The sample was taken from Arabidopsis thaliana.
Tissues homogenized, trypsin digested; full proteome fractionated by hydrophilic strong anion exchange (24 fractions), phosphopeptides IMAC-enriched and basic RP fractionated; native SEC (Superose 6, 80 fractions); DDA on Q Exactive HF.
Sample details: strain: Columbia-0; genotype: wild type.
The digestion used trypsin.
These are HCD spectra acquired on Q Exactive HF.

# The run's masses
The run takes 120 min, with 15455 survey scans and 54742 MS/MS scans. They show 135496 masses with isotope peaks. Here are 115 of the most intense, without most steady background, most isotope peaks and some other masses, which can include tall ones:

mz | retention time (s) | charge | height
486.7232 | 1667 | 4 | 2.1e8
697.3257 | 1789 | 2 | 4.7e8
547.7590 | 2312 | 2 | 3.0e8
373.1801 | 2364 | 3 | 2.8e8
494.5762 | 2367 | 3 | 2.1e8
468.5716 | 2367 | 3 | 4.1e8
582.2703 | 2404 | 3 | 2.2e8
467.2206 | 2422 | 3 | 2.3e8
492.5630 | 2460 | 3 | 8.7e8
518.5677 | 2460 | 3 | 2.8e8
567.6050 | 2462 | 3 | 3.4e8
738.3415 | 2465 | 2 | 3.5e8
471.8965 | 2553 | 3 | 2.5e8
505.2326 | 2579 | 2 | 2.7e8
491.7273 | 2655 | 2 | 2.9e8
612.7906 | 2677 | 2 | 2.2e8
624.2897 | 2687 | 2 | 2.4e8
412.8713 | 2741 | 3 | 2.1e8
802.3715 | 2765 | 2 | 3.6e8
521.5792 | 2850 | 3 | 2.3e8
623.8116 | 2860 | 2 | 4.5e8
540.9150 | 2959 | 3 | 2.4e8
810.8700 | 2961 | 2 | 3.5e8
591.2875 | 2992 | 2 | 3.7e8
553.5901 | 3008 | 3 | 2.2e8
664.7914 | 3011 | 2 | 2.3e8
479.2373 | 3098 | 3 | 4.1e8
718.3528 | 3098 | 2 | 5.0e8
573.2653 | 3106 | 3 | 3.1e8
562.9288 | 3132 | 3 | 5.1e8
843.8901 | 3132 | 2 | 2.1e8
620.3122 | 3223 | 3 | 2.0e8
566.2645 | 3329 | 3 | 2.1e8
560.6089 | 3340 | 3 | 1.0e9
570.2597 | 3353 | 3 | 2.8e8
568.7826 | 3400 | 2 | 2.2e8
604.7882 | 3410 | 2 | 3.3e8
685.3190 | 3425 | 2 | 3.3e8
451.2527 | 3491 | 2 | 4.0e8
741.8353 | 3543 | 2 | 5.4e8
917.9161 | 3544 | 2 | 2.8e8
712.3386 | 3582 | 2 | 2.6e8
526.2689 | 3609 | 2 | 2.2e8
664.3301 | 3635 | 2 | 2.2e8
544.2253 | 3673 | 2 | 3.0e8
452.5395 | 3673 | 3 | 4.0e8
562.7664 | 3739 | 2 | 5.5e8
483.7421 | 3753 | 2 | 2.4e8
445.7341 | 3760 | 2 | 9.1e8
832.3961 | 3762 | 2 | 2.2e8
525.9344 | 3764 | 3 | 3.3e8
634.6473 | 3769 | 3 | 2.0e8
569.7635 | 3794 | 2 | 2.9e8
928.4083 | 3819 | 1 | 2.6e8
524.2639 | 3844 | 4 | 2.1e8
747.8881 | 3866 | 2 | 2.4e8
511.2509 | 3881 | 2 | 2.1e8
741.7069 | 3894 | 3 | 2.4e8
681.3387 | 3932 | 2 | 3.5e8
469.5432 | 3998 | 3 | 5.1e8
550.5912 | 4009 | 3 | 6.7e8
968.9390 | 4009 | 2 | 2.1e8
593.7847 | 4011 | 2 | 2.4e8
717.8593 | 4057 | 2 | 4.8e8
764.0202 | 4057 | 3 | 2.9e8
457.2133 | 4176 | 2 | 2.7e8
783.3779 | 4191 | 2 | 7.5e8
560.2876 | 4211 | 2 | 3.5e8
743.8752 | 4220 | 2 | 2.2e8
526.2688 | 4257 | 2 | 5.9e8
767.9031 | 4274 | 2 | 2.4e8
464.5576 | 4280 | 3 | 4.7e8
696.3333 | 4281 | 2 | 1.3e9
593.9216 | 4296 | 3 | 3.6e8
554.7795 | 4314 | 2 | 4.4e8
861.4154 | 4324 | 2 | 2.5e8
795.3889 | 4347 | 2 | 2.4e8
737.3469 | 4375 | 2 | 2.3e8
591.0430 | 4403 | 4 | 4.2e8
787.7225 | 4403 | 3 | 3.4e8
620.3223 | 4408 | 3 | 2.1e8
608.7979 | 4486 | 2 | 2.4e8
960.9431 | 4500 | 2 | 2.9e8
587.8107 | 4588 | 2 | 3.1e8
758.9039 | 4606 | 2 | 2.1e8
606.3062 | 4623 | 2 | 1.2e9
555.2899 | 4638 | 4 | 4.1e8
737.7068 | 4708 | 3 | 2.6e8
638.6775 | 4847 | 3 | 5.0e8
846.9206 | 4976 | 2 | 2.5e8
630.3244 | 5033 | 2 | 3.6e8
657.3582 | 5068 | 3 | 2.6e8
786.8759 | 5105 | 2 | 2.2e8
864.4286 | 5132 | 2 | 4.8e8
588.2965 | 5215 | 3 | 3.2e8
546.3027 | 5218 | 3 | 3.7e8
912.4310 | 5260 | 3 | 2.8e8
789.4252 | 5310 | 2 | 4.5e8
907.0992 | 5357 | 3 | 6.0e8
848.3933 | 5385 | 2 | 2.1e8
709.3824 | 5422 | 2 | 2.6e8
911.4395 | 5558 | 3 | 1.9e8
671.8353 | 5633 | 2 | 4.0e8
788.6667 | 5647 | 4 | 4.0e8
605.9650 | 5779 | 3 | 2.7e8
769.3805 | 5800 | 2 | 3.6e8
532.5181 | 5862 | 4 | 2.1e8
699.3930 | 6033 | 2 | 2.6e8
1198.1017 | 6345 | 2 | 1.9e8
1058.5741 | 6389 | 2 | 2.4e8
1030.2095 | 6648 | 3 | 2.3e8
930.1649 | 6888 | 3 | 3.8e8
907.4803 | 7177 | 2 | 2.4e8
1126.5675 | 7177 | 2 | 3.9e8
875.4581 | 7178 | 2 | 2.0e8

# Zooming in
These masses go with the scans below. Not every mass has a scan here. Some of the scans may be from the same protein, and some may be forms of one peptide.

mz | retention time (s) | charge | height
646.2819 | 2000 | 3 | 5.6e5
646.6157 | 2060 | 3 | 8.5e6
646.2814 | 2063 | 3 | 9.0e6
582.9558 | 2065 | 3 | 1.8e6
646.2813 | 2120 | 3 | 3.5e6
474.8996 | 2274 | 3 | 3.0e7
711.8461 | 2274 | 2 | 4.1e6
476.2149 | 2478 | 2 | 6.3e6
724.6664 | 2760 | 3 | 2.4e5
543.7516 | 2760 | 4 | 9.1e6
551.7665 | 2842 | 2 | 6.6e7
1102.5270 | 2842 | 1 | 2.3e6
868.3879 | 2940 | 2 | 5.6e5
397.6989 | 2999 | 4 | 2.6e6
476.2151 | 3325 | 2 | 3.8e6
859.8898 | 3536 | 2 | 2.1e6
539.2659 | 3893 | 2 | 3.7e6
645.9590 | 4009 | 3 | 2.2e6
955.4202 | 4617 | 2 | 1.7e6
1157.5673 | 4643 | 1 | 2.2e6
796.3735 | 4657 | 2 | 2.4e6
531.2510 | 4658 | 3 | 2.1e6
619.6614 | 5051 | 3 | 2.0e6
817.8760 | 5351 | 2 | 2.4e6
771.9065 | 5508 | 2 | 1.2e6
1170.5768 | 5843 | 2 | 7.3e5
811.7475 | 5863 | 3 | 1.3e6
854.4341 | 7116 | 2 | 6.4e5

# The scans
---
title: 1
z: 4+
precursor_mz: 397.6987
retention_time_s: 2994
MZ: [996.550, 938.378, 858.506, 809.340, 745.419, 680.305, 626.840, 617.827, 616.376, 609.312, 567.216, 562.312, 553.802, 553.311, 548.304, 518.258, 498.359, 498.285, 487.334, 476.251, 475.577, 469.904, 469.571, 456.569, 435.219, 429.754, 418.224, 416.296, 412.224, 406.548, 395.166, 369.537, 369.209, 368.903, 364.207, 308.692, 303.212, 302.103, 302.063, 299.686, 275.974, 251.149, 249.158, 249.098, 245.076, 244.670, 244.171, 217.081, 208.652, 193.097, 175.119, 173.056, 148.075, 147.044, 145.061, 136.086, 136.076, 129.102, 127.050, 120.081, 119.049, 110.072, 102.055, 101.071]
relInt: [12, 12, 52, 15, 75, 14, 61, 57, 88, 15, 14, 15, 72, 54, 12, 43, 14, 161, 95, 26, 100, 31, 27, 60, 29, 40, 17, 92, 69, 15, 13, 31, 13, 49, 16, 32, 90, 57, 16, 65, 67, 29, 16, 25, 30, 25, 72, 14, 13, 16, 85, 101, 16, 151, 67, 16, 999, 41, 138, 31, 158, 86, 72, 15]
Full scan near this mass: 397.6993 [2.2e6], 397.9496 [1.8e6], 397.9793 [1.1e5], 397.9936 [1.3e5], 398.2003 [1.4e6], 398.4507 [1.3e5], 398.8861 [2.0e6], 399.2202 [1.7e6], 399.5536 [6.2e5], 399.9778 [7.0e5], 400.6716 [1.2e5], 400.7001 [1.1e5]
Peptide call: YGDEQHLEEALKR
Conf.: 99%
Source protein: Acclimation of photosynthesis to environment (APE1, A0A219HZL6)
Matched peaks:
imm(Q) 101.071
imm(E) 102.055
imm(H) 110.072
imm(Y) 136.076
GD-CO internal 145.061
GD internal 173.056
y1 175.119
a2 193.097
y3++ 208.652
DE-CO internal 217.081
y4++ 244.171
y4++ isotope 244.670
DE internal 245.076
HL internal 251.149
y5-H2O++ 299.686
y2 303.212
y5++ 308.692
y6-H2O++ 364.207
EQH internal 395.166
y3 416.296
y10+++ 418.224
y7++ 429.754
y11+++ 456.569
y12+++ 475.577
y4 487.334
y8++ 498.285
y9-H2O++ 553.311
y9-NH3++ 553.802
y9++ 562.312
y5 616.376
y10-H2O++ 617.827
y10++ 626.840
y6 745.419
y7 858.506

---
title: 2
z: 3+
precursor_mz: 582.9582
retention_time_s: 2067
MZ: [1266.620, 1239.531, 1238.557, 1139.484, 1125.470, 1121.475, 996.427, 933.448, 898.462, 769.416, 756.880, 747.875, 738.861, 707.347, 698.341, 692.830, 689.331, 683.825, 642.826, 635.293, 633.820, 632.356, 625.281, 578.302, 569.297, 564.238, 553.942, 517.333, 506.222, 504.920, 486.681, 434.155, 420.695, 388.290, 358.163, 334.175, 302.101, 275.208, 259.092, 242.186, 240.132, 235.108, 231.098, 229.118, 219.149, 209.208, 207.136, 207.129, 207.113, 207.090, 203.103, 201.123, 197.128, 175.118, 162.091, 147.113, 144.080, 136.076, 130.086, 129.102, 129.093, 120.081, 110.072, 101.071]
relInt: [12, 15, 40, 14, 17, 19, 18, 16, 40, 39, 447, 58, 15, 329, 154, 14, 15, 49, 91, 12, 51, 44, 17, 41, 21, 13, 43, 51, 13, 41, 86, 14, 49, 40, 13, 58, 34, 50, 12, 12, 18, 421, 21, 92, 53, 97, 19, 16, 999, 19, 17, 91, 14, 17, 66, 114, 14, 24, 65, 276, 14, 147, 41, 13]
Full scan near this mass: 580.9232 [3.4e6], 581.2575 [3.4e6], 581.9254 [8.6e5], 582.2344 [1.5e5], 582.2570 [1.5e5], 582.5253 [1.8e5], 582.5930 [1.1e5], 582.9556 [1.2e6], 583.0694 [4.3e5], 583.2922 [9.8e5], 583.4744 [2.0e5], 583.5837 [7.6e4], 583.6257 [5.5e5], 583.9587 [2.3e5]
Peptide call: SFVEEEKEHDELKK
Conf.: 99%
Source protein: Uncharacterized protein (At3g45900, A0A654FD65)
Matched peaks:
imm(H) 110.072
imm(F) 120.081
y1-H2O 129.102
y1-NH3 130.086
y1 147.113
VE-CO internal 201.123
a2 207.113
VE internal 229.118
EE-CO internal 231.098
b2 235.108
LK internal 242.186
EE internal 259.092
y2 275.208
b3 334.175
VEE internal 358.163
y3 388.290
y12+++ 504.920
y4 517.333
y13+++ 553.942
y9-H2O++ 569.297
y9++ 578.302
y5 632.356
y10-H2O++ 633.820
y10++ 642.826
y11-H2O++ 698.341
y11++ 707.347
y12-H2O++ 747.875
y12++ 756.880
y6 769.416
y7 898.462
y10-H2O 1266.620

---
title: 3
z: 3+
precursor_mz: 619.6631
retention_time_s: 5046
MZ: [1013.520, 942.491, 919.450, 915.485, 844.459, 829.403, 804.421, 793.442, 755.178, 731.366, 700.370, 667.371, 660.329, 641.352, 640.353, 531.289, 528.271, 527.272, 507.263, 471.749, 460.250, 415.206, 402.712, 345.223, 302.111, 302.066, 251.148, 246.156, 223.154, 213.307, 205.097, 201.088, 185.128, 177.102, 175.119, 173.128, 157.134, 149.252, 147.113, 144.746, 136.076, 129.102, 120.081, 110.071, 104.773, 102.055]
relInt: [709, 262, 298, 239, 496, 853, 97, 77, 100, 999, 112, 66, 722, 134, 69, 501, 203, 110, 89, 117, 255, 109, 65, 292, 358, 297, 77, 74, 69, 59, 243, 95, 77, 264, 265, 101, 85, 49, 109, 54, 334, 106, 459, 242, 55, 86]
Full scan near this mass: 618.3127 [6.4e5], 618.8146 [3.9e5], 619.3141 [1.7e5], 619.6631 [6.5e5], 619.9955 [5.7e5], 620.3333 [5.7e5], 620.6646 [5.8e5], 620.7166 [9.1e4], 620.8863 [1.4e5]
Peptide call: TRAELEEIALAEADVAR
Conf.: 99%
Source protein: Rho GTPase-activating protein 6 (ROPGAP6, Q9FMP8) (or a close relative)
Matched peaks:
imm(E) 102.055
IA-CO internal 157.134
y1 175.119
IA internal 185.128
AE internal 201.088
y2 246.156
y3 345.223
b7++ 415.206
y4 460.250
b8++ 471.749
b9++ 507.263
y5 531.289
y6 660.329
b6 700.370
y7 731.366
b7 829.403
y8 844.459
y9 915.485
b8 942.491
b9 1013.520

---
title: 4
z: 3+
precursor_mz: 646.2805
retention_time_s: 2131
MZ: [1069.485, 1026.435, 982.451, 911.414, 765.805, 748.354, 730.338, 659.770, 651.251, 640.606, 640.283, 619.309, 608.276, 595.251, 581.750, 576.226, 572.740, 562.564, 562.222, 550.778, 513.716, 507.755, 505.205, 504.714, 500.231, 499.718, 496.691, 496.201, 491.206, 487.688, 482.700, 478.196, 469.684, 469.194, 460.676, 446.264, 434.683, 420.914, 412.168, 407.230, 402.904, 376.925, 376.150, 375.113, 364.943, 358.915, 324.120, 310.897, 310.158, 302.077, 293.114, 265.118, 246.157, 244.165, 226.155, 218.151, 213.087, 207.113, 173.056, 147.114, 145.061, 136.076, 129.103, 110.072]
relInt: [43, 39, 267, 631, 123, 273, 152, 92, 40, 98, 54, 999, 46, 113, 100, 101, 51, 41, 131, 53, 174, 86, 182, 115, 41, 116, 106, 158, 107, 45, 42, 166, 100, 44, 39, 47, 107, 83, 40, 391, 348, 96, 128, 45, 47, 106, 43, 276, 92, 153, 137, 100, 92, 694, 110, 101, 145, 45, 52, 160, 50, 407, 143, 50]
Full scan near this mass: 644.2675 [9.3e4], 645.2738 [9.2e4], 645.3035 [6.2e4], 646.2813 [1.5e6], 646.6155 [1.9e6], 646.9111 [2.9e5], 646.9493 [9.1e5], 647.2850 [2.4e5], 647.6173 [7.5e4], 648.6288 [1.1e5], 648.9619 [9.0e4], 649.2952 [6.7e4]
Peptide call: N[Deamidated]GSDHKNNSAYEPDYPK
Conf.: 95%
Source protein: La protein 1 (LA1, Q93ZV7)
Matched peaks:
imm(H) 110.072
y1-H2O 129.103
imm(Y) 136.076
a2 145.061
y1 147.114
b2 173.056
PD internal 213.087
y2-H2O 226.155
y2 244.165
YE-CO internal 265.118
YE internal 293.114
y5++ 310.158
b4 375.113
PDY internal 376.150
y3 407.230
b8++ 434.683
b9-H2O++ 469.194
b9-NH3++ 469.684
b9++ 478.196
b10-H2O++ 504.714
b10-NH3++ 505.205
b10++ 513.716
b11++ 595.251
y5 619.309
prec-H2O+++ 640.283
prec-NH3+++ 640.606
b12-NH3++ 651.251
b12++ 659.770
y6-H2O 730.338
y6 748.354
b14++ 765.805
y7 911.414
y8 982.451
b10 1026.435
y9 1069.485

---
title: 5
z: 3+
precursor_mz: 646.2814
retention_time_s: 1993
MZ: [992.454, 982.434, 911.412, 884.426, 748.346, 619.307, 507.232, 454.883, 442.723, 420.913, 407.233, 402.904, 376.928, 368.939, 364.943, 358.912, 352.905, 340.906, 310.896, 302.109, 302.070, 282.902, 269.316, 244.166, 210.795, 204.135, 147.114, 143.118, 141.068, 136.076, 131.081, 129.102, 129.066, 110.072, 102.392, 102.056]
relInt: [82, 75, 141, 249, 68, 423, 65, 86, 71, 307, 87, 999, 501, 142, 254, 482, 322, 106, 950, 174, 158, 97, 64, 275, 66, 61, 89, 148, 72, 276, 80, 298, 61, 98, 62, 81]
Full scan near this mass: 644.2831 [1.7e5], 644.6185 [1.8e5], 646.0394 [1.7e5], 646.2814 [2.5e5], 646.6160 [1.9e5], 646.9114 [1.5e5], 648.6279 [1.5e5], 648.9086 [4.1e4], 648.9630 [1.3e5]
The same precursor as scan 4, but 2 min earlier. Shared peaks include scan 4's y1, y2, y3, y5, y6, y7 and y8.
Peptide call: N[Deamidated]GSDHKNNSAYEPDYPK
Conf.: 65%
Alternative assignments: NGSDHKN[Deamidated]NSAYEPDYPK (confidence 15%); NGSDHKNN[Deamidated]SAYEPDYPK (confidence 10%)
Source protein: La protein 1 (LA1, Q93ZV7)
Matched peaks, taking the likeliest candidate:
imm(E) 102.056
imm(H) 110.072
y1-H2O 129.102
imm(Y) 136.076
y1 147.114
y2 244.166
y3 407.233
y5 619.307
y6 748.346
y7 911.412
y8 982.434

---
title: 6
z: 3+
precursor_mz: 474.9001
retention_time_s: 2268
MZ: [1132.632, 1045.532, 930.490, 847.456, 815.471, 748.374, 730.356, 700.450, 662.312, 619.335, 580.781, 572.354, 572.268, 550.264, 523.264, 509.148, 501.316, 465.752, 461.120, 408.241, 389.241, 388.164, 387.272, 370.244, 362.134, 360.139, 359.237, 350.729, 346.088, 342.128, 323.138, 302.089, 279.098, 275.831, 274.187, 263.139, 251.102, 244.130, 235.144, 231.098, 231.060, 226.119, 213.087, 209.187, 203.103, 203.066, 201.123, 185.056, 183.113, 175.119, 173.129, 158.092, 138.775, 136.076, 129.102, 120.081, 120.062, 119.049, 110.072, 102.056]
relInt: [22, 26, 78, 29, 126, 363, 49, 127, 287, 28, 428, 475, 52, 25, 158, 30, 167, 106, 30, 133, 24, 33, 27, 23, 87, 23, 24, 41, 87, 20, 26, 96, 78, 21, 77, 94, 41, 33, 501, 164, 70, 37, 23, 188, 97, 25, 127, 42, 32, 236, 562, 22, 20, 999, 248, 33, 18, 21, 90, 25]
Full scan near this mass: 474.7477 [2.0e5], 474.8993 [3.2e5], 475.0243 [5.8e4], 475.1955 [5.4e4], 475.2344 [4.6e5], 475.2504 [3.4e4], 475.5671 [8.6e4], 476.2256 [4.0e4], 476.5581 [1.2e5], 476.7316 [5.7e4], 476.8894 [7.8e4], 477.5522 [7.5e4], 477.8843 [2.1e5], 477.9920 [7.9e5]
Peptide call: VYDDDDKANLVR
Conf.: 99%
Source protein: Uncharacterized protein T8M16_150 (T8M16_150, Q9LES6)
Matched peaks:
imm(Y) 136.076
y1-NH3 158.092
y1 175.119
DD-CO internal 203.066
DD internal 231.060
a2 235.144
DK internal 244.130
YD-CO internal 251.102
b2 263.139
y2 274.187
YD internal 279.098
DDD internal 346.088
y6++ 350.729
y3-NH3 370.244
y3 387.272
y7++ 408.241
y8++ 465.752
y4 501.316
YDDD internal 509.148
y9++ 523.264
y10-NH3++ 572.268
y5 572.354
y10++ 580.781
y11++ 662.312
y6 700.450
y7 815.471
y8 930.490
y9 1045.532

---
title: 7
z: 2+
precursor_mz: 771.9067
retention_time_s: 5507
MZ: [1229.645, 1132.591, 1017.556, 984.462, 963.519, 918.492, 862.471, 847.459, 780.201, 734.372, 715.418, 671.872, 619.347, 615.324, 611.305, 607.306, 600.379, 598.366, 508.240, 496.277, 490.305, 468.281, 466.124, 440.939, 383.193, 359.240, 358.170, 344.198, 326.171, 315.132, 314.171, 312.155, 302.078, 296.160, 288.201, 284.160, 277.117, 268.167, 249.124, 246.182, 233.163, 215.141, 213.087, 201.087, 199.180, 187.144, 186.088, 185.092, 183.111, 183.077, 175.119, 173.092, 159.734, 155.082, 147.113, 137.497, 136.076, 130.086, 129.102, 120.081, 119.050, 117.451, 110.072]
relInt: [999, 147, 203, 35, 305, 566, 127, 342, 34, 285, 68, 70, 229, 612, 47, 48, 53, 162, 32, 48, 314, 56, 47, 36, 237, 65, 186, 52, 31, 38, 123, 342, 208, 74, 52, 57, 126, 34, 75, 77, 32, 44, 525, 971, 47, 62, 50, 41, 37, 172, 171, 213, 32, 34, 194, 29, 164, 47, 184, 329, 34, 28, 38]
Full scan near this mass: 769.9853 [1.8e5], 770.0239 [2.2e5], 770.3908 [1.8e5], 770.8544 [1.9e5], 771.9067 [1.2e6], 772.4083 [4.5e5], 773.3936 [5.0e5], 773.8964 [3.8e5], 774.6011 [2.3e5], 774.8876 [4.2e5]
Peptide call: EALPDVALDEPFVK
Conf.: 99%
Source protein: Uncharacterized protein AT4g26980 (F10M23.320, Q9SZ37)
Matched peaks:
imm(F) 120.081
y1-H2O 129.102
y1-NH3 130.086
y1 147.113
a2 173.092
b2-H2O 183.077
PD-CO internal 185.092
b2 201.087
PD internal 213.087
y2 246.182
b3-H2O 296.160
PDV internal 312.155
b3 314.171
LPD internal 326.171
PFV internal 344.198
PDVA internal 383.193
y4 490.305
PDVAL internal 496.277
b5-H2O 508.240
b6-H2O 607.306
PDVALD internal 611.305
y11++ 615.324
y5 619.347
y12++ 671.872
y6 734.372
y7 847.459
y8 918.492
y9 1017.556
y10 1132.591
y11 1229.645

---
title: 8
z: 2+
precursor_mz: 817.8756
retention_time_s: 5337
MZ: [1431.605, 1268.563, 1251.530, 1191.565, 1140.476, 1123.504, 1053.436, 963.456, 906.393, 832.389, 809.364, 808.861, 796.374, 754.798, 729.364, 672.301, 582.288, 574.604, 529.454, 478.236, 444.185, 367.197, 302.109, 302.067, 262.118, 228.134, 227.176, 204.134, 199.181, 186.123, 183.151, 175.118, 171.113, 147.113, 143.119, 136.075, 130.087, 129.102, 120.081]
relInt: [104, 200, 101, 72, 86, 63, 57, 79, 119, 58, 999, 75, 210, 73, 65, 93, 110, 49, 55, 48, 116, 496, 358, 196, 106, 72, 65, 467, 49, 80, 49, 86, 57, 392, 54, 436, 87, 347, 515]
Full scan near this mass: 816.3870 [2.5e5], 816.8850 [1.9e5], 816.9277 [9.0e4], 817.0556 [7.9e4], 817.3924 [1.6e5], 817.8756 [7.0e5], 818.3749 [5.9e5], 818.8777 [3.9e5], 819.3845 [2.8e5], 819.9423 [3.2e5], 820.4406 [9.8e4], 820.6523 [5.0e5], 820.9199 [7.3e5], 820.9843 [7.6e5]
Peptide call: [Carbamyl]-REDVESFFSQYGK
Conf.: 65%
Source protein: La protein 1 (LA1, Q93ZV7), if the peptide is right
Matched peaks:
imm(F) 120.081
y1-H2O 129.102
y1-NH3 130.087
imm(Y) 136.075
y1 147.113
y2-H2O 186.123
y2 204.134
y3 367.197
b3 444.185
y4-NH3 478.236
y5 582.288
b5 672.301
y6 729.364
prec-H2O++ 808.861
prec-NH3++ 809.364
b7 906.393
y8 963.456
y10 1191.565
b10-NH3 1251.530
b10 1268.563
b11 1431.605

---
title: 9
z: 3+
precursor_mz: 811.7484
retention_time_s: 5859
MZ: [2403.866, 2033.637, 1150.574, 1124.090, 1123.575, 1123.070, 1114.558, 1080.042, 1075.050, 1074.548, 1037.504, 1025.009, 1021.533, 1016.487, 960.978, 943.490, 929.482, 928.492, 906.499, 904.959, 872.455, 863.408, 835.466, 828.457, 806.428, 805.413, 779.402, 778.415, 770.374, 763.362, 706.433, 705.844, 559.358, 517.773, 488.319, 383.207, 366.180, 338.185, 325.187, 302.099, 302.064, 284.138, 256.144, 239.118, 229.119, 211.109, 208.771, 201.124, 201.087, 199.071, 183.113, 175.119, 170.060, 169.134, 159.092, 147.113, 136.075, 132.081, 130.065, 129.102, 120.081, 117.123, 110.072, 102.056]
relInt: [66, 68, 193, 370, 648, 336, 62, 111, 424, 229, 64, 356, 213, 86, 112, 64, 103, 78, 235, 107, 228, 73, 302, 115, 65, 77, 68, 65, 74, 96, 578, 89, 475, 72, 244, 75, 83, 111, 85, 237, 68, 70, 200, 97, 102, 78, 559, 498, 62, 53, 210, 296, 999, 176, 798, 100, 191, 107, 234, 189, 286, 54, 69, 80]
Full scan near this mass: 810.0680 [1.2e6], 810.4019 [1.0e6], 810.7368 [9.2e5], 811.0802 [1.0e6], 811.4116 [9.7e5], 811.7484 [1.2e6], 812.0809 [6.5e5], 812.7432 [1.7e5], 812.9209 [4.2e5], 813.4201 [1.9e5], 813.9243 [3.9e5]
Peptide call: WPVQLREPSTSEDAEFASILR as its M+2 isotope
Conf.: 99%
Source protein: Retinal-binding protein (TOPTELOMERE.1, F4K7W6)
Matched peaks:
imm(E) 102.056
imm(F) 120.081
imm(W) 159.092
y1 175.119
SI-H2O internal 183.113
AE internal 201.087
SI internal 201.124
a2 256.144
b2 284.138
PVQ internal 325.187
b3 383.207
y4 488.319
y5 559.358
b12++ 705.844
y6 706.433
b13++ 763.362
prec-NH3+++ 805.413
y7 835.466
b15++ 863.408
y8 906.499
y17++ 960.978
y18-NH3++ 1016.487
y9 1021.533
y18++ 1025.009
y19++ 1074.548
y19++ isotope 1075.050
y20-NH3++ 1114.558
y20++ 1123.070
y20++ isotope 1123.575
y10 1150.574

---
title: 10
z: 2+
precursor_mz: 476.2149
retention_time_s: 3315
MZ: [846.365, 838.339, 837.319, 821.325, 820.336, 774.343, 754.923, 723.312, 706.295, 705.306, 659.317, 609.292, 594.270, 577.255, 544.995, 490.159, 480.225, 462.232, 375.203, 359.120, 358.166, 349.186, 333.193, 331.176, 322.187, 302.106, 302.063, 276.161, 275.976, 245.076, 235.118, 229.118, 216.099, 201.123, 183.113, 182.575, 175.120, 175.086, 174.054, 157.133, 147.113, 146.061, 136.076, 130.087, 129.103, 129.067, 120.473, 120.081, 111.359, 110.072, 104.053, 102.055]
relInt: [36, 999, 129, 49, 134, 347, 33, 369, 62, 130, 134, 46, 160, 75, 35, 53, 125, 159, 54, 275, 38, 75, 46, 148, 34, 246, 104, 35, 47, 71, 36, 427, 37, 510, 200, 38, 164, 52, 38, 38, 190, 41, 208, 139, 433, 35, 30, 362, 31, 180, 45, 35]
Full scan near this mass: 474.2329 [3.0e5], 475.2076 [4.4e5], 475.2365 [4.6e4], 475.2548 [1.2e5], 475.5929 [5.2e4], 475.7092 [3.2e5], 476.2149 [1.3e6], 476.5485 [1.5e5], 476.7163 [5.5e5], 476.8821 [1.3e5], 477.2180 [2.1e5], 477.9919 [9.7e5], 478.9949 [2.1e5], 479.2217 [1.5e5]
Peptide call: IDENM[Oxidation]WK
Conf.: 99%
Source protein: Retinal-binding protein (TOPTELOMERE.1, F4K7W6)
Matched peaks:
imm(E) 102.055
imm(M) 104.053
y1-H2O 129.103
y1-NH3 130.087
y1 147.113
a2 201.123
b2 229.118
DE internal 245.076
y2 333.193
DEN internal 359.120
y3 480.225
y4 594.270
y5-CH4SO 659.317
y5-H2O 705.306
y5 723.312
y6-CH4SO 774.343
y6-H2O 820.336
y6 838.339

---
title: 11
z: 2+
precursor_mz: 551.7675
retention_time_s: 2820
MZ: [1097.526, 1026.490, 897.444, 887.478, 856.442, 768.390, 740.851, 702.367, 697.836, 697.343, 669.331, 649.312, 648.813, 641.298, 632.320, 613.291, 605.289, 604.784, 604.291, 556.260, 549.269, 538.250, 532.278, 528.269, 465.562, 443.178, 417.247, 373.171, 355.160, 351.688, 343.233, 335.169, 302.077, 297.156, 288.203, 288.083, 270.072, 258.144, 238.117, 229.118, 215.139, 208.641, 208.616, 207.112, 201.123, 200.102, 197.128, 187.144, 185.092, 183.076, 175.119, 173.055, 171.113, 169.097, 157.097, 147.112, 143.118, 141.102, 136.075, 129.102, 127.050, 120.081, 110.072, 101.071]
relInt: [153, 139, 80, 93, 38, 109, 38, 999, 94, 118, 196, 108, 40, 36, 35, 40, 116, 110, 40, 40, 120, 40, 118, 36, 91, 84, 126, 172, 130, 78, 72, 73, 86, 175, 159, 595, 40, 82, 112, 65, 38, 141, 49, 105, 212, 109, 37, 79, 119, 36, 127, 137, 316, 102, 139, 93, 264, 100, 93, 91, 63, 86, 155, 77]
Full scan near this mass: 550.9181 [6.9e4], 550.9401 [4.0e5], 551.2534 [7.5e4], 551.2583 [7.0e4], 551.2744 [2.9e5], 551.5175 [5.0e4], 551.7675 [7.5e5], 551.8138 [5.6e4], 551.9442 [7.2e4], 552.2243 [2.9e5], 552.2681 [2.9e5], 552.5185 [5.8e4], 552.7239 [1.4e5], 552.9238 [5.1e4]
Peptide call: GDDIPEDTIK
Conf.: 90%
Source protein: La protein 1 (LA1, Q93ZV7)
Matched peaks:
y1-H2O 129.102
y1 147.112
b2 173.055
b3-H2O 270.072
b3 288.083
y3-H2O 343.233
y6++ 351.688
PEDT internal 443.178
PEDTI internal 556.260
y6 702.367

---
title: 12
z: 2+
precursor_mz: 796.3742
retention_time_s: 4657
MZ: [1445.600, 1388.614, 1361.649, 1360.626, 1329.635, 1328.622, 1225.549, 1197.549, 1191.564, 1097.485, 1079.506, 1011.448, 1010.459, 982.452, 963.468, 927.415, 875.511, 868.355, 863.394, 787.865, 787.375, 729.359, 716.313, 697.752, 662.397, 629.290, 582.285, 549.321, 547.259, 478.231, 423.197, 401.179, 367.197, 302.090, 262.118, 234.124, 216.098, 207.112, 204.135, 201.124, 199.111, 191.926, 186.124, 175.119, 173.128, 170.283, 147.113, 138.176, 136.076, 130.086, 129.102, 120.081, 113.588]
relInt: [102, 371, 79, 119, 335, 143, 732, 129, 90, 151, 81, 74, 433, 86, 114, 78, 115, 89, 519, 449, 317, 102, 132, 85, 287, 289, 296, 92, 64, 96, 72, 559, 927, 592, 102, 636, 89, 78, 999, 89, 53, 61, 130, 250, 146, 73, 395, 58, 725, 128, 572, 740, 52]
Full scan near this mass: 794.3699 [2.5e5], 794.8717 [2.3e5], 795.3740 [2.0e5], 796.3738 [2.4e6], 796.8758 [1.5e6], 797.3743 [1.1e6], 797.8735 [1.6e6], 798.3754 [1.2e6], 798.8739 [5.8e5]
Peptide call: REDVESFFSQYGK
Conf.: 99%
Source protein: La protein 1 (LA1, Q93ZV7)
Matched peaks:
imm(F) 120.081
y1-H2O 129.102
y1-NH3 130.086
imm(Y) 136.076
y1 147.113
y2-H2O 186.124
y2 204.135
SQ internal 216.098
y3 367.197
b3 401.179
b7-H2O++ 423.197
y4-NH3 478.231
y5 582.285
b5 629.290
b6 716.313
y6 729.359
prec-H2O++ 787.375
prec-NH3++ 787.865
b7 863.394
y8 963.468
b8 1010.459
b9 1097.485
y10 1191.564
a10 1197.549
b10 1225.549
a11 1360.626
b11 1388.614

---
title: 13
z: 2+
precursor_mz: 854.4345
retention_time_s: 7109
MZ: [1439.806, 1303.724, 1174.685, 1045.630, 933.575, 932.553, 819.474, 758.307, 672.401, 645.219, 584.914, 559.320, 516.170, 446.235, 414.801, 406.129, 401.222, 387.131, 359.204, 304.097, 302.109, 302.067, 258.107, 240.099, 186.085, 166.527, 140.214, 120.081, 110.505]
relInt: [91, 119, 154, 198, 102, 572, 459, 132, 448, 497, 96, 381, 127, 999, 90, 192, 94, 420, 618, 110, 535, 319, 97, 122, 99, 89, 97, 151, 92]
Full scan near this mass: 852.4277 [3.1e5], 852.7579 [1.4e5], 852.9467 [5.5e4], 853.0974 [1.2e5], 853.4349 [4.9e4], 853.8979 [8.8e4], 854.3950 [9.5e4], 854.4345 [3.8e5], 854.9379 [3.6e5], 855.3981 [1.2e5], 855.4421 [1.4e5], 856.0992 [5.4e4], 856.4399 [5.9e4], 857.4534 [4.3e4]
Peptide call: EQM[Oxidation]EEILFLLSPSR
Conf.: 99%
Source protein: Retinal-binding protein (TOPTELOMERE.1, F4K7W6)
Matched peaks:
imm(F) 120.081
b2-H2O 240.099
b2 258.107
y3 359.204
b3-H2O 387.131
M[Oxidation]EE internal 406.129
y4 446.235
b4-H2O 516.170
y5 559.320
b5-H2O 645.219
y6 672.401
b6-H2O 758.307
y7 819.474
y8 932.553
y9 1045.630
y10 1174.685
y11 1303.724

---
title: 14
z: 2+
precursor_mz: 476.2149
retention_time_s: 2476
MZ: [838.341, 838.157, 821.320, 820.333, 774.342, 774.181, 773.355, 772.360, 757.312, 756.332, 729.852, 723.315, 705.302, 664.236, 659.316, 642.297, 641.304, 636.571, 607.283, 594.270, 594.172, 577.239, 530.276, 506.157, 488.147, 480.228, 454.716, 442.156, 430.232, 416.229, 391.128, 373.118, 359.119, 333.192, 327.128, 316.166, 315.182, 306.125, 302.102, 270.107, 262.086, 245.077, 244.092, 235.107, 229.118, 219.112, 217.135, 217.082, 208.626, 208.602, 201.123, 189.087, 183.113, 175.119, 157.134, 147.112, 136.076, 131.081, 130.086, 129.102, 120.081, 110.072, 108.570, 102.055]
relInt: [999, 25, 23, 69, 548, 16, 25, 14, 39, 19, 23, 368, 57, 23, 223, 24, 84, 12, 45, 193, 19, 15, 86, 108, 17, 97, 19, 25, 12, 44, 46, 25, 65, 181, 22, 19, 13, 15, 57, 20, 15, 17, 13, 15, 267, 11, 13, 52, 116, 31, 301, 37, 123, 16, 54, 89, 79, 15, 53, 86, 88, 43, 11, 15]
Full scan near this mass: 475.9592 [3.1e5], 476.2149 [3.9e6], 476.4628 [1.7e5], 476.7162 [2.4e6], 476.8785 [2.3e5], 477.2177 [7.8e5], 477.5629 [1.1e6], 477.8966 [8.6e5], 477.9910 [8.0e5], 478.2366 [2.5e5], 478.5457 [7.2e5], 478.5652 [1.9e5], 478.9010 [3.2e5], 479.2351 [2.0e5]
Same precursor as scan 10, but 14 min earlier. Recurring here: that scan's b2, y1, y2, y3, y4, y5 and y6.
Peptide call: IDENM[Oxidation]WK
Conf.: 99%
Source protein: Retinal-binding protein (TOPTELOMERE.1, F4K7W6)
Matched peaks:
imm(E) 102.055
y1-H2O 129.102
y1-NH3 130.086
y1 147.112
a2 201.123
DE-CO internal 217.082
b2 229.118
EN internal 244.092
DE internal 245.077
NM[Oxidation] internal 262.086
y2-H2O 315.182
y2-NH3 316.166
y2 333.192
DEN internal 359.119
ENM[Oxidation]-H2O internal 373.118
ENM[Oxidation] internal 391.128
y3-CH4SO 416.229
y3 480.228
DENM[Oxidation] internal 506.157
y4-CH4SO 530.276
y4-NH3 577.239
y4 594.270
y5-CH4SO 659.316
y5-H2O 705.302
y5 723.315
y6-CH4SO 774.342
y6-H2O 820.333
y6-NH3 821.320
y6 838.341

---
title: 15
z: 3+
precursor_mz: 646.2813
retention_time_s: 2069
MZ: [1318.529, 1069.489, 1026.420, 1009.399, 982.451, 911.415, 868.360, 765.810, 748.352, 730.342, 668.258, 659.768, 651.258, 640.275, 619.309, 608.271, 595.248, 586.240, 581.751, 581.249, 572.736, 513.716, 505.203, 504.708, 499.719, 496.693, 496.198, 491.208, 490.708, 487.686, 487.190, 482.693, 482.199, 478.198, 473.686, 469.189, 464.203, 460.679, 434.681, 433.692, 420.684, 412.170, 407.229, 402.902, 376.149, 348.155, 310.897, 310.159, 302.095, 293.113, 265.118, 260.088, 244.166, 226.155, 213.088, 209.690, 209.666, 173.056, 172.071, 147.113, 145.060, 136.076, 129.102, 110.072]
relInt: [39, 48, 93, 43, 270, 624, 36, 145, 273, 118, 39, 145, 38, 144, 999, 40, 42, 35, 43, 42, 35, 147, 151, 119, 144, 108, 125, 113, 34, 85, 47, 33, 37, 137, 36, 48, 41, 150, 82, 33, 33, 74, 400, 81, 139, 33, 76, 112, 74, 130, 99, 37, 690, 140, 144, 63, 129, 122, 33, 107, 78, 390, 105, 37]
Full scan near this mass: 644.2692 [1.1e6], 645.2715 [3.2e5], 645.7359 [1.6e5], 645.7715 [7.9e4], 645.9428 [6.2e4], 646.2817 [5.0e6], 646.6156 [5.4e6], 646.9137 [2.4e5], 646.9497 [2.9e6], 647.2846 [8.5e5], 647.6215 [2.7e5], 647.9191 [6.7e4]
Same precursor as scan 4. Shared peaks include scan 4's y2, y3, y5, y5++, y6, y7, y8 and y9.
Peptide call: N[Deamidated]GSDHKNNSAYEPDYPK
Conf.: 95%
Source protein: La protein 1 (LA1, Q93ZV7)
Matched peaks:
imm(H) 110.072
y1-H2O 129.102
imm(Y) 136.076
a2 145.060
y1 147.113
b2 173.056
PD internal 213.088
y2-H2O 226.155
y2 244.166
b3 260.088
YE-CO internal 265.118
YE internal 293.113
y5++ 310.159
PDY internal 376.149
y3 407.229
b8++ 434.681
b9-H2O++ 469.189
b9++ 478.198
b10-H2O++ 504.708
b10-NH3++ 505.203
b10++ 513.716
b11-H2O++ 586.240
b11++ 595.248
y5 619.309
b6 640.275
b12-NH3++ 651.258
b12++ 659.768
y6-H2O 730.342
y6 748.352
b14++ 765.810
b8 868.360
y7 911.415
y8 982.451
b10-NH3 1009.399
b10 1026.420
y9 1069.489
b12 1318.529

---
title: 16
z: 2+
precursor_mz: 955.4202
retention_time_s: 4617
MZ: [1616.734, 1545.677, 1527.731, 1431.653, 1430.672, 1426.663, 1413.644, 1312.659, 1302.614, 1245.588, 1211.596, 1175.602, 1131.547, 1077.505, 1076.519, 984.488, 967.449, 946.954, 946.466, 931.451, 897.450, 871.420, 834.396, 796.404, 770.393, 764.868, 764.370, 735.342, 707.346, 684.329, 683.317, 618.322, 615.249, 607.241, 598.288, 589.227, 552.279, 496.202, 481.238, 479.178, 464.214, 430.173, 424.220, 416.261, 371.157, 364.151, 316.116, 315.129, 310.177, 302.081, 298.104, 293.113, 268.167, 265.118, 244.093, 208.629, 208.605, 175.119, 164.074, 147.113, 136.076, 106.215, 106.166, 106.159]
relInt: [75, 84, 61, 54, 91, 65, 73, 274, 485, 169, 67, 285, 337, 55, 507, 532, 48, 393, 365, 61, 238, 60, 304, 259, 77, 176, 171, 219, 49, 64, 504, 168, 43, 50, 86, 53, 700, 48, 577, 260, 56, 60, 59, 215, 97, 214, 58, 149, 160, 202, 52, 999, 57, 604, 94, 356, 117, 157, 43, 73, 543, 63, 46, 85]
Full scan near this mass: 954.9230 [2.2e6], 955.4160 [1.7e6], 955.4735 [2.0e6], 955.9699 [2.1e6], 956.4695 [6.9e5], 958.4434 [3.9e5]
Peptide call: YEADQGNFSTLMAGNYK as its M+1 isotope
Conf.: 90%
Source protein: Retinal-binding protein (TOPTELOMERE.1, F4K7W6)
Matched peaks:
imm(Y) 136.076
y1 147.113
DQ internal 244.093
a2 265.118
b2 293.113
EAD-H2O internal 298.104
y2 310.177
ADQ internal 315.129
EAD internal 316.116
b3 364.151
y3 424.220
y4-NH3 464.214
b4 479.178
y4 481.238
y5 552.279
b5-H2O 589.227
b5 607.241
y6 683.317
y7 796.404
y8 897.450
y9-NH3 967.449
y9 984.488
y10 1131.547
y11 1245.588
y12 1302.614
y13-NH3 1413.644
y13 1430.672
y15 1616.734

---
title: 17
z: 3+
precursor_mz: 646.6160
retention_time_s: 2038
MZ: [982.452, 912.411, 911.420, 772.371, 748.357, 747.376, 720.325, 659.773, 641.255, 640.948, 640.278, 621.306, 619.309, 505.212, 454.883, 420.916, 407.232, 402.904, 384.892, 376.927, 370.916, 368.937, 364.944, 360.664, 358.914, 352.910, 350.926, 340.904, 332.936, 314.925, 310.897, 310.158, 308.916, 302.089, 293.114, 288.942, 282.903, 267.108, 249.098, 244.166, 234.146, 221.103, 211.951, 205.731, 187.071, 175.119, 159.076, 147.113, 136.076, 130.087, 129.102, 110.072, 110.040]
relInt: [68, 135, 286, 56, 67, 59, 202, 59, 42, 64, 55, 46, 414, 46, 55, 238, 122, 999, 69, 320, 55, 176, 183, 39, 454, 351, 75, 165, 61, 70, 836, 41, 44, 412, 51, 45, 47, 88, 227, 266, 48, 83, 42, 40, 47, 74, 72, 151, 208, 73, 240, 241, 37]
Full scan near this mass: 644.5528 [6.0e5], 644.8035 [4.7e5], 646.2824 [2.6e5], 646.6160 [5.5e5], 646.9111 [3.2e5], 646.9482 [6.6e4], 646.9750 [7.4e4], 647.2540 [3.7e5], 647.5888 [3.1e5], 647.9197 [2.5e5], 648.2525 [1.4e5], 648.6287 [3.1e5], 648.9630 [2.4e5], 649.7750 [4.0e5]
Peptide call: N[Deamidated]GSDHKNNSAYEPDYPK as its M+1 isotope
Conf.: 75%
Alternative assignments: NGSDHKN[Deamidated]NSAYEPDYPK as its M+1 isotope (confidence 10%); NGSDHKNN[Deamidated]SAYEPDYPK as its M+1 isotope (confidence 5%)
Source protein: La protein 1 (LA1, Q93ZV7)
Matched peaks, taking the likeliest candidate:
imm(H) 110.072
y1-H2O 129.102
y1-NH3 130.087
imm(Y) 136.076
y1 147.113
y2 244.166
y5++ 310.158
y3 407.232
b10-NH3++ 505.212
y5 619.309
b6 640.278
b12++ 659.773
y6 748.357
y7 911.420
y8 982.452

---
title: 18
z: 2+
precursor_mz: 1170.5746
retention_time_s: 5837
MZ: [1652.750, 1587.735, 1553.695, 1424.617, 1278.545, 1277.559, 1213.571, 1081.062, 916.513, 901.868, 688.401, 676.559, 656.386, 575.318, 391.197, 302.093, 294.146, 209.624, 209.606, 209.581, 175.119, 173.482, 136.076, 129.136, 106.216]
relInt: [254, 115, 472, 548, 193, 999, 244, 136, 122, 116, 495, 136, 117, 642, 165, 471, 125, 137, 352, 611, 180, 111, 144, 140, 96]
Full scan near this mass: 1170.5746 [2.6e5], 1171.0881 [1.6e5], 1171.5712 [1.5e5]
Peptide call: IFSGVALVEFPTEEDAQNVM[Oxidation]K
Conf.: 90%
Source protein: La protein 1 (LA1, Q93ZV7)
Matched peaks:
y2 294.146
FSGV internal 391.197
b6 575.318
b7 688.401
b9 916.513
y11-CH4SO 1213.571
y11 1277.559
y12 1424.617
y13 1553.695
y14 1652.750

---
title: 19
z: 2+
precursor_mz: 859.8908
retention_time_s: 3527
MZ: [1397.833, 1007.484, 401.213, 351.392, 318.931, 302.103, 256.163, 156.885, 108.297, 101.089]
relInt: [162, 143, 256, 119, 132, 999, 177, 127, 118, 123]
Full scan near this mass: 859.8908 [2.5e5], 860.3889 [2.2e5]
Peptide call: VVGMEEDSSMGPVPER
Conf.: 45%
Source protein: non-specific serine/threonine protein kinase (AT9943_LOCUS10040, A0A7G2EM74), if the peptide is right
Matched peaks:
b3 256.163
y3 401.213

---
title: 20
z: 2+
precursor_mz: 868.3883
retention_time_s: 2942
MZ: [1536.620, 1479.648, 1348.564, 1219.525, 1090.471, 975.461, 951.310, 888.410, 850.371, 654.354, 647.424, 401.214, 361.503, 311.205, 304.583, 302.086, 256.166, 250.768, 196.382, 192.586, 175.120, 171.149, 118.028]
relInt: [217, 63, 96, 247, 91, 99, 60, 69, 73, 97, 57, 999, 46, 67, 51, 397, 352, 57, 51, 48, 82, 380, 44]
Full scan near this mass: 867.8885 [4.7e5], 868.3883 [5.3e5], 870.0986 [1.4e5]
Peptide call: VVGMEEDSSM[Oxidation]GPVPER as its M+1 isotope
Conf.: 99%
Source protein: non-specific serine/threonine protein kinase (AT9943_LOCUS10040, A0A7G2EM74)
Matched peaks:
a2 171.149
y1 175.120
b3 256.166
y3 401.214
y6 654.354
y8 888.410
y9 975.461
y10 1090.471
y11 1219.525
y12 1348.564
y14 1536.620

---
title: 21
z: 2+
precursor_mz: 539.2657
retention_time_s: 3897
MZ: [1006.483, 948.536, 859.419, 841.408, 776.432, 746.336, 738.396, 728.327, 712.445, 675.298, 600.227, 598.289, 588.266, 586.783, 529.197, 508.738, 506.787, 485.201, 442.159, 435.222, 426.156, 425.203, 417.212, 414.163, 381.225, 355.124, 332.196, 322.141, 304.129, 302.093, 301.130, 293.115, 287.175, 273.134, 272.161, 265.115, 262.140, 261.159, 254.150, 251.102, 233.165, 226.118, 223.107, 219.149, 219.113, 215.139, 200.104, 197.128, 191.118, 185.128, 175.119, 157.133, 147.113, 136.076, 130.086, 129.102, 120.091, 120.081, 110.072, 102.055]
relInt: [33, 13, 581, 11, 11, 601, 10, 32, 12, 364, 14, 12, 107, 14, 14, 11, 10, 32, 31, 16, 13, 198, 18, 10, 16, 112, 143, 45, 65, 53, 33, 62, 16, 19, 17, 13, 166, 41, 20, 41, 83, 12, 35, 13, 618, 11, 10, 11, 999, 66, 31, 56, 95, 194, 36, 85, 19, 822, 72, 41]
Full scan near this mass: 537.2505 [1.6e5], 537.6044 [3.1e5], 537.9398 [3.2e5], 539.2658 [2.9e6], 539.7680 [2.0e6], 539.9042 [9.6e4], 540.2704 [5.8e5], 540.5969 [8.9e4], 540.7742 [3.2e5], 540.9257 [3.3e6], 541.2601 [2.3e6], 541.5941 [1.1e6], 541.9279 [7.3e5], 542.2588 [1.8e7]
Peptide call: AFLASYYDK
Conf.: 99%
Source protein: Retinal-binding protein (TOPTELOMERE.1, F4K7W6)
Matched peaks:
imm(F) 120.081
y1-H2O 129.102
y1-NH3 130.086
imm(Y) 136.076
y1 147.113
LA-CO internal 157.133
LA internal 185.128
a2 191.118
b2 219.113
SY-CO internal 223.107
FL-CO internal 233.165
SY internal 251.102
LAS-H2O internal 254.150
FL internal 261.159
y2 262.140
LAS internal 272.161
ASY-H2O internal 304.129
ASY internal 322.141
b3 332.196
SYY internal 414.163
y3 425.203
LASY internal 435.222
YYD internal 442.159
ASYY internal 485.201
SYYD internal 529.197
y4 588.266
y5 675.298
y6-H2O 728.327
y6 746.336
y7-H2O 841.408
y7 859.419
y8 1006.483

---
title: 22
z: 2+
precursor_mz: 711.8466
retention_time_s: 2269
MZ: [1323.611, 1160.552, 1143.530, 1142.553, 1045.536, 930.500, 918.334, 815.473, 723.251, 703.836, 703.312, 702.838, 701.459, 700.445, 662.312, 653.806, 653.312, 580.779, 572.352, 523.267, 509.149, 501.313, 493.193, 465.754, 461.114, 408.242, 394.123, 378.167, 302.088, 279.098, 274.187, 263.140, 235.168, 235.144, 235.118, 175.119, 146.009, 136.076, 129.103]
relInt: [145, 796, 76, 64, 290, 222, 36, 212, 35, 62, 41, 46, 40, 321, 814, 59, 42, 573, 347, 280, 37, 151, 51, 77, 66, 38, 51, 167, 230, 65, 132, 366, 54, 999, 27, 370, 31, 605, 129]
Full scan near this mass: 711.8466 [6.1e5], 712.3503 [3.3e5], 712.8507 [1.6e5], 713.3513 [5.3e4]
The same neutral mass as scan 6, at another charge and at about the same time. Recurring here: scan 6's y7, y7++, y8, y8++, y9, y9++, y10++ and y11++.
Peptide call: VYDDDDKANLVR
Conf.: 99%
Source protein: Uncharacterized protein T8M16_150 (T8M16_150, Q9LES6)
Matched peaks:
imm(Y) 136.076
y1 175.119
a2 235.144
b2 263.140
y2 274.187
YD internal 279.098
b3 378.167
YDD internal 394.123
y7++ 408.242
DDDD internal 461.114
y8++ 465.754
b4 493.193
y4 501.313
YDDD internal 509.149
y9++ 523.267
y5 572.352
y10++ 580.779
y11-H2O++ 653.312
y11-NH3++ 653.806
y11++ 662.312
y6 700.445
prec-H2O++ 702.838
b6 723.251
y7 815.473
y8 930.500
y9 1045.536
y10-H2O 1142.553
y10-NH3 1143.530
y10 1160.552
y11 1323.611

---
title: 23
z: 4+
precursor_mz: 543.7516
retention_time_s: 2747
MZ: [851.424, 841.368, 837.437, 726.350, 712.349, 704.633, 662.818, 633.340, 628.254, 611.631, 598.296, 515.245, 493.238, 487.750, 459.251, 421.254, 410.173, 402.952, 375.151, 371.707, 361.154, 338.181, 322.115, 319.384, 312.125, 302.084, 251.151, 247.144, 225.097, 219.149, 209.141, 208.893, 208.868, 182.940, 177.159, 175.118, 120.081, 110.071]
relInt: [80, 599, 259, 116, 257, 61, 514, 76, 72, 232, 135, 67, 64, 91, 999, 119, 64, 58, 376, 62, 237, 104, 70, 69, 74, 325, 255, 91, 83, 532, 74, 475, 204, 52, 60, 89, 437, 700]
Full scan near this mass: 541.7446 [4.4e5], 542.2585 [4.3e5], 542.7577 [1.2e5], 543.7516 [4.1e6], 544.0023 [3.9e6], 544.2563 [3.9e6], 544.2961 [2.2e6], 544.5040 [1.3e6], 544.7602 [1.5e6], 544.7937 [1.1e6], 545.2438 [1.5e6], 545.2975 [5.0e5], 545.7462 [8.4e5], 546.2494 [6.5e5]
Peptide call: DSHSGQHVEYDQRPDVFR
Conf.: 90%
Source protein: non-specific serine/threonine protein kinase (AT9943_LOCUS10040, A0A7G2EM74)
Matched peaks:
imm(H) 110.071
imm(F) 120.081
y1 175.118
VF-CO internal 219.149
SH internal 225.097
VF internal 247.144
a3 312.125
b3-H2O 322.115
b7++ 375.151
y3 421.254
y7++ 459.251
y16++++ 493.238
y9++ 598.296
y15+++ 611.631
b11++ 628.254
y5 633.340
y10++ 662.818
y11++ 712.349

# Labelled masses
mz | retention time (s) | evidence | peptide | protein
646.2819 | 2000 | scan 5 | N[Deamidated]GSDHKNNSAYEPDYPK (uncertain) | LA1
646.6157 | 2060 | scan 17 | N[Deamidated]GSDHKNNSAYEPDYPK as its M+1 isotope (uncertain) | LA1
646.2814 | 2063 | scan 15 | N[Deamidated]GSDHKNNSAYEPDYPK | LA1
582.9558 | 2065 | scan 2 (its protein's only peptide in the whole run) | SFVEEEKEHDELKK | Uncharacterized protein (A0A654FD65) (rests on one peptide)
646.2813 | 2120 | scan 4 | N[Deamidated]GSDHKNNSAYEPDYPK | LA1
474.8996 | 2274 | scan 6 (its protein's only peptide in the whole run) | VYDDDDKANLVR | Uncharacterized protein T8M16_150 (Q9LES6) (rests on one peptide)
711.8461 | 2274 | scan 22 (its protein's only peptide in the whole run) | VYDDDDKANLVR | Uncharacterized protein T8M16_150 (Q9LES6) (rests on one peptide)
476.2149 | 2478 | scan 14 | IDENM[Oxidation]WK | TOPTELOMERE.1
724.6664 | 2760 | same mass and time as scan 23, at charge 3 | DSHSGQHVEYDQRPDVFR | non-specific serine/threonine protein kinase (A0A7G2EM74)
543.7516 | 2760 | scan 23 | DSHSGQHVEYDQRPDVFR | non-specific serine/threonine protein kinase (A0A7G2EM74)
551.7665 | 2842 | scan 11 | GDDIPEDTIK | LA1
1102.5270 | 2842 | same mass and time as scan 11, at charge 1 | GDDIPEDTIK | LA1
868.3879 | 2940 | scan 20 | VVGMEEDSSM[Oxidation]GPVPER as its M+1 isotope | non-specific serine/threonine protein kinase (A0A7G2EM74)
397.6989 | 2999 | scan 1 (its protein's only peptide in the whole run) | YGDEQHLEEALKR | APE1 (rests on one peptide)
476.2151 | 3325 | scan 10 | IDENM[Oxidation]WK | TOPTELOMERE.1
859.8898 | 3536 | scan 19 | VVGMEEDSSMGPVPER (only a guess) | non-specific serine/threonine protein kinase (A0A7G2EM74), if the peptide is right
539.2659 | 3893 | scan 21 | AFLASYYDK | TOPTELOMERE.1
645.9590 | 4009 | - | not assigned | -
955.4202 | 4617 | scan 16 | YEADQGNFSTLMAGNYK as its M+1 isotope | TOPTELOMERE.1
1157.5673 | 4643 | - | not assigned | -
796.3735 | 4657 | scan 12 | REDVESFFSQYGK | LA1
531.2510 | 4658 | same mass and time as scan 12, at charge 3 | REDVESFFSQYGK | LA1
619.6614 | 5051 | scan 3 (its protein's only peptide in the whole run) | TRAELEEIALAEADVAR | ROPGAP6 (or a close relative) (rests on one peptide)
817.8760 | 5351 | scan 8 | [Carbamyl]-REDVESFFSQYGK (uncertain) | LA1, if the peptide is right
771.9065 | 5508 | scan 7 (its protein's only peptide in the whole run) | EALPDVALDEPFVK | F10M23.320 (rests on one peptide)
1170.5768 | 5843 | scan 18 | IFSGVALVEFPTEEDAQNVM[Oxidation]K | LA1
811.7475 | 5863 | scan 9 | WPVQLREPSTSEDAEFASILR as its M+2 isotope | TOPTELOMERE.1
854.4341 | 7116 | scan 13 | EQM[Oxidation]EEILFLLSPSR | TOPTELOMERE.1

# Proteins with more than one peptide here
- Scans 4, 5, 11, 12, 15, 17 and 18: 4 peptides of La protein 1 (LA1, Q93ZV7). These scans cover residues 67-76, 129-141, 156-176 and 219-235 of its 433 residues. Scan 8 may belong here too.
- Scans 9, 10, 13, 14, 16 and 21: 5 peptides of Retinal-binding protein (TOPTELOMERE.1, F4K7W6). These scans cover residues 13-21, 70-76, 79-113 and 427-443 of its 479 residues.
- Scans 20 and 23: 2 peptides of non-specific serine/threonine protein kinase (AT9943_LOCUS10040, A0A7G2EM74). These scans cover residues 116-131 and 301-318 of its 709 residues. Scan 19 may belong here too.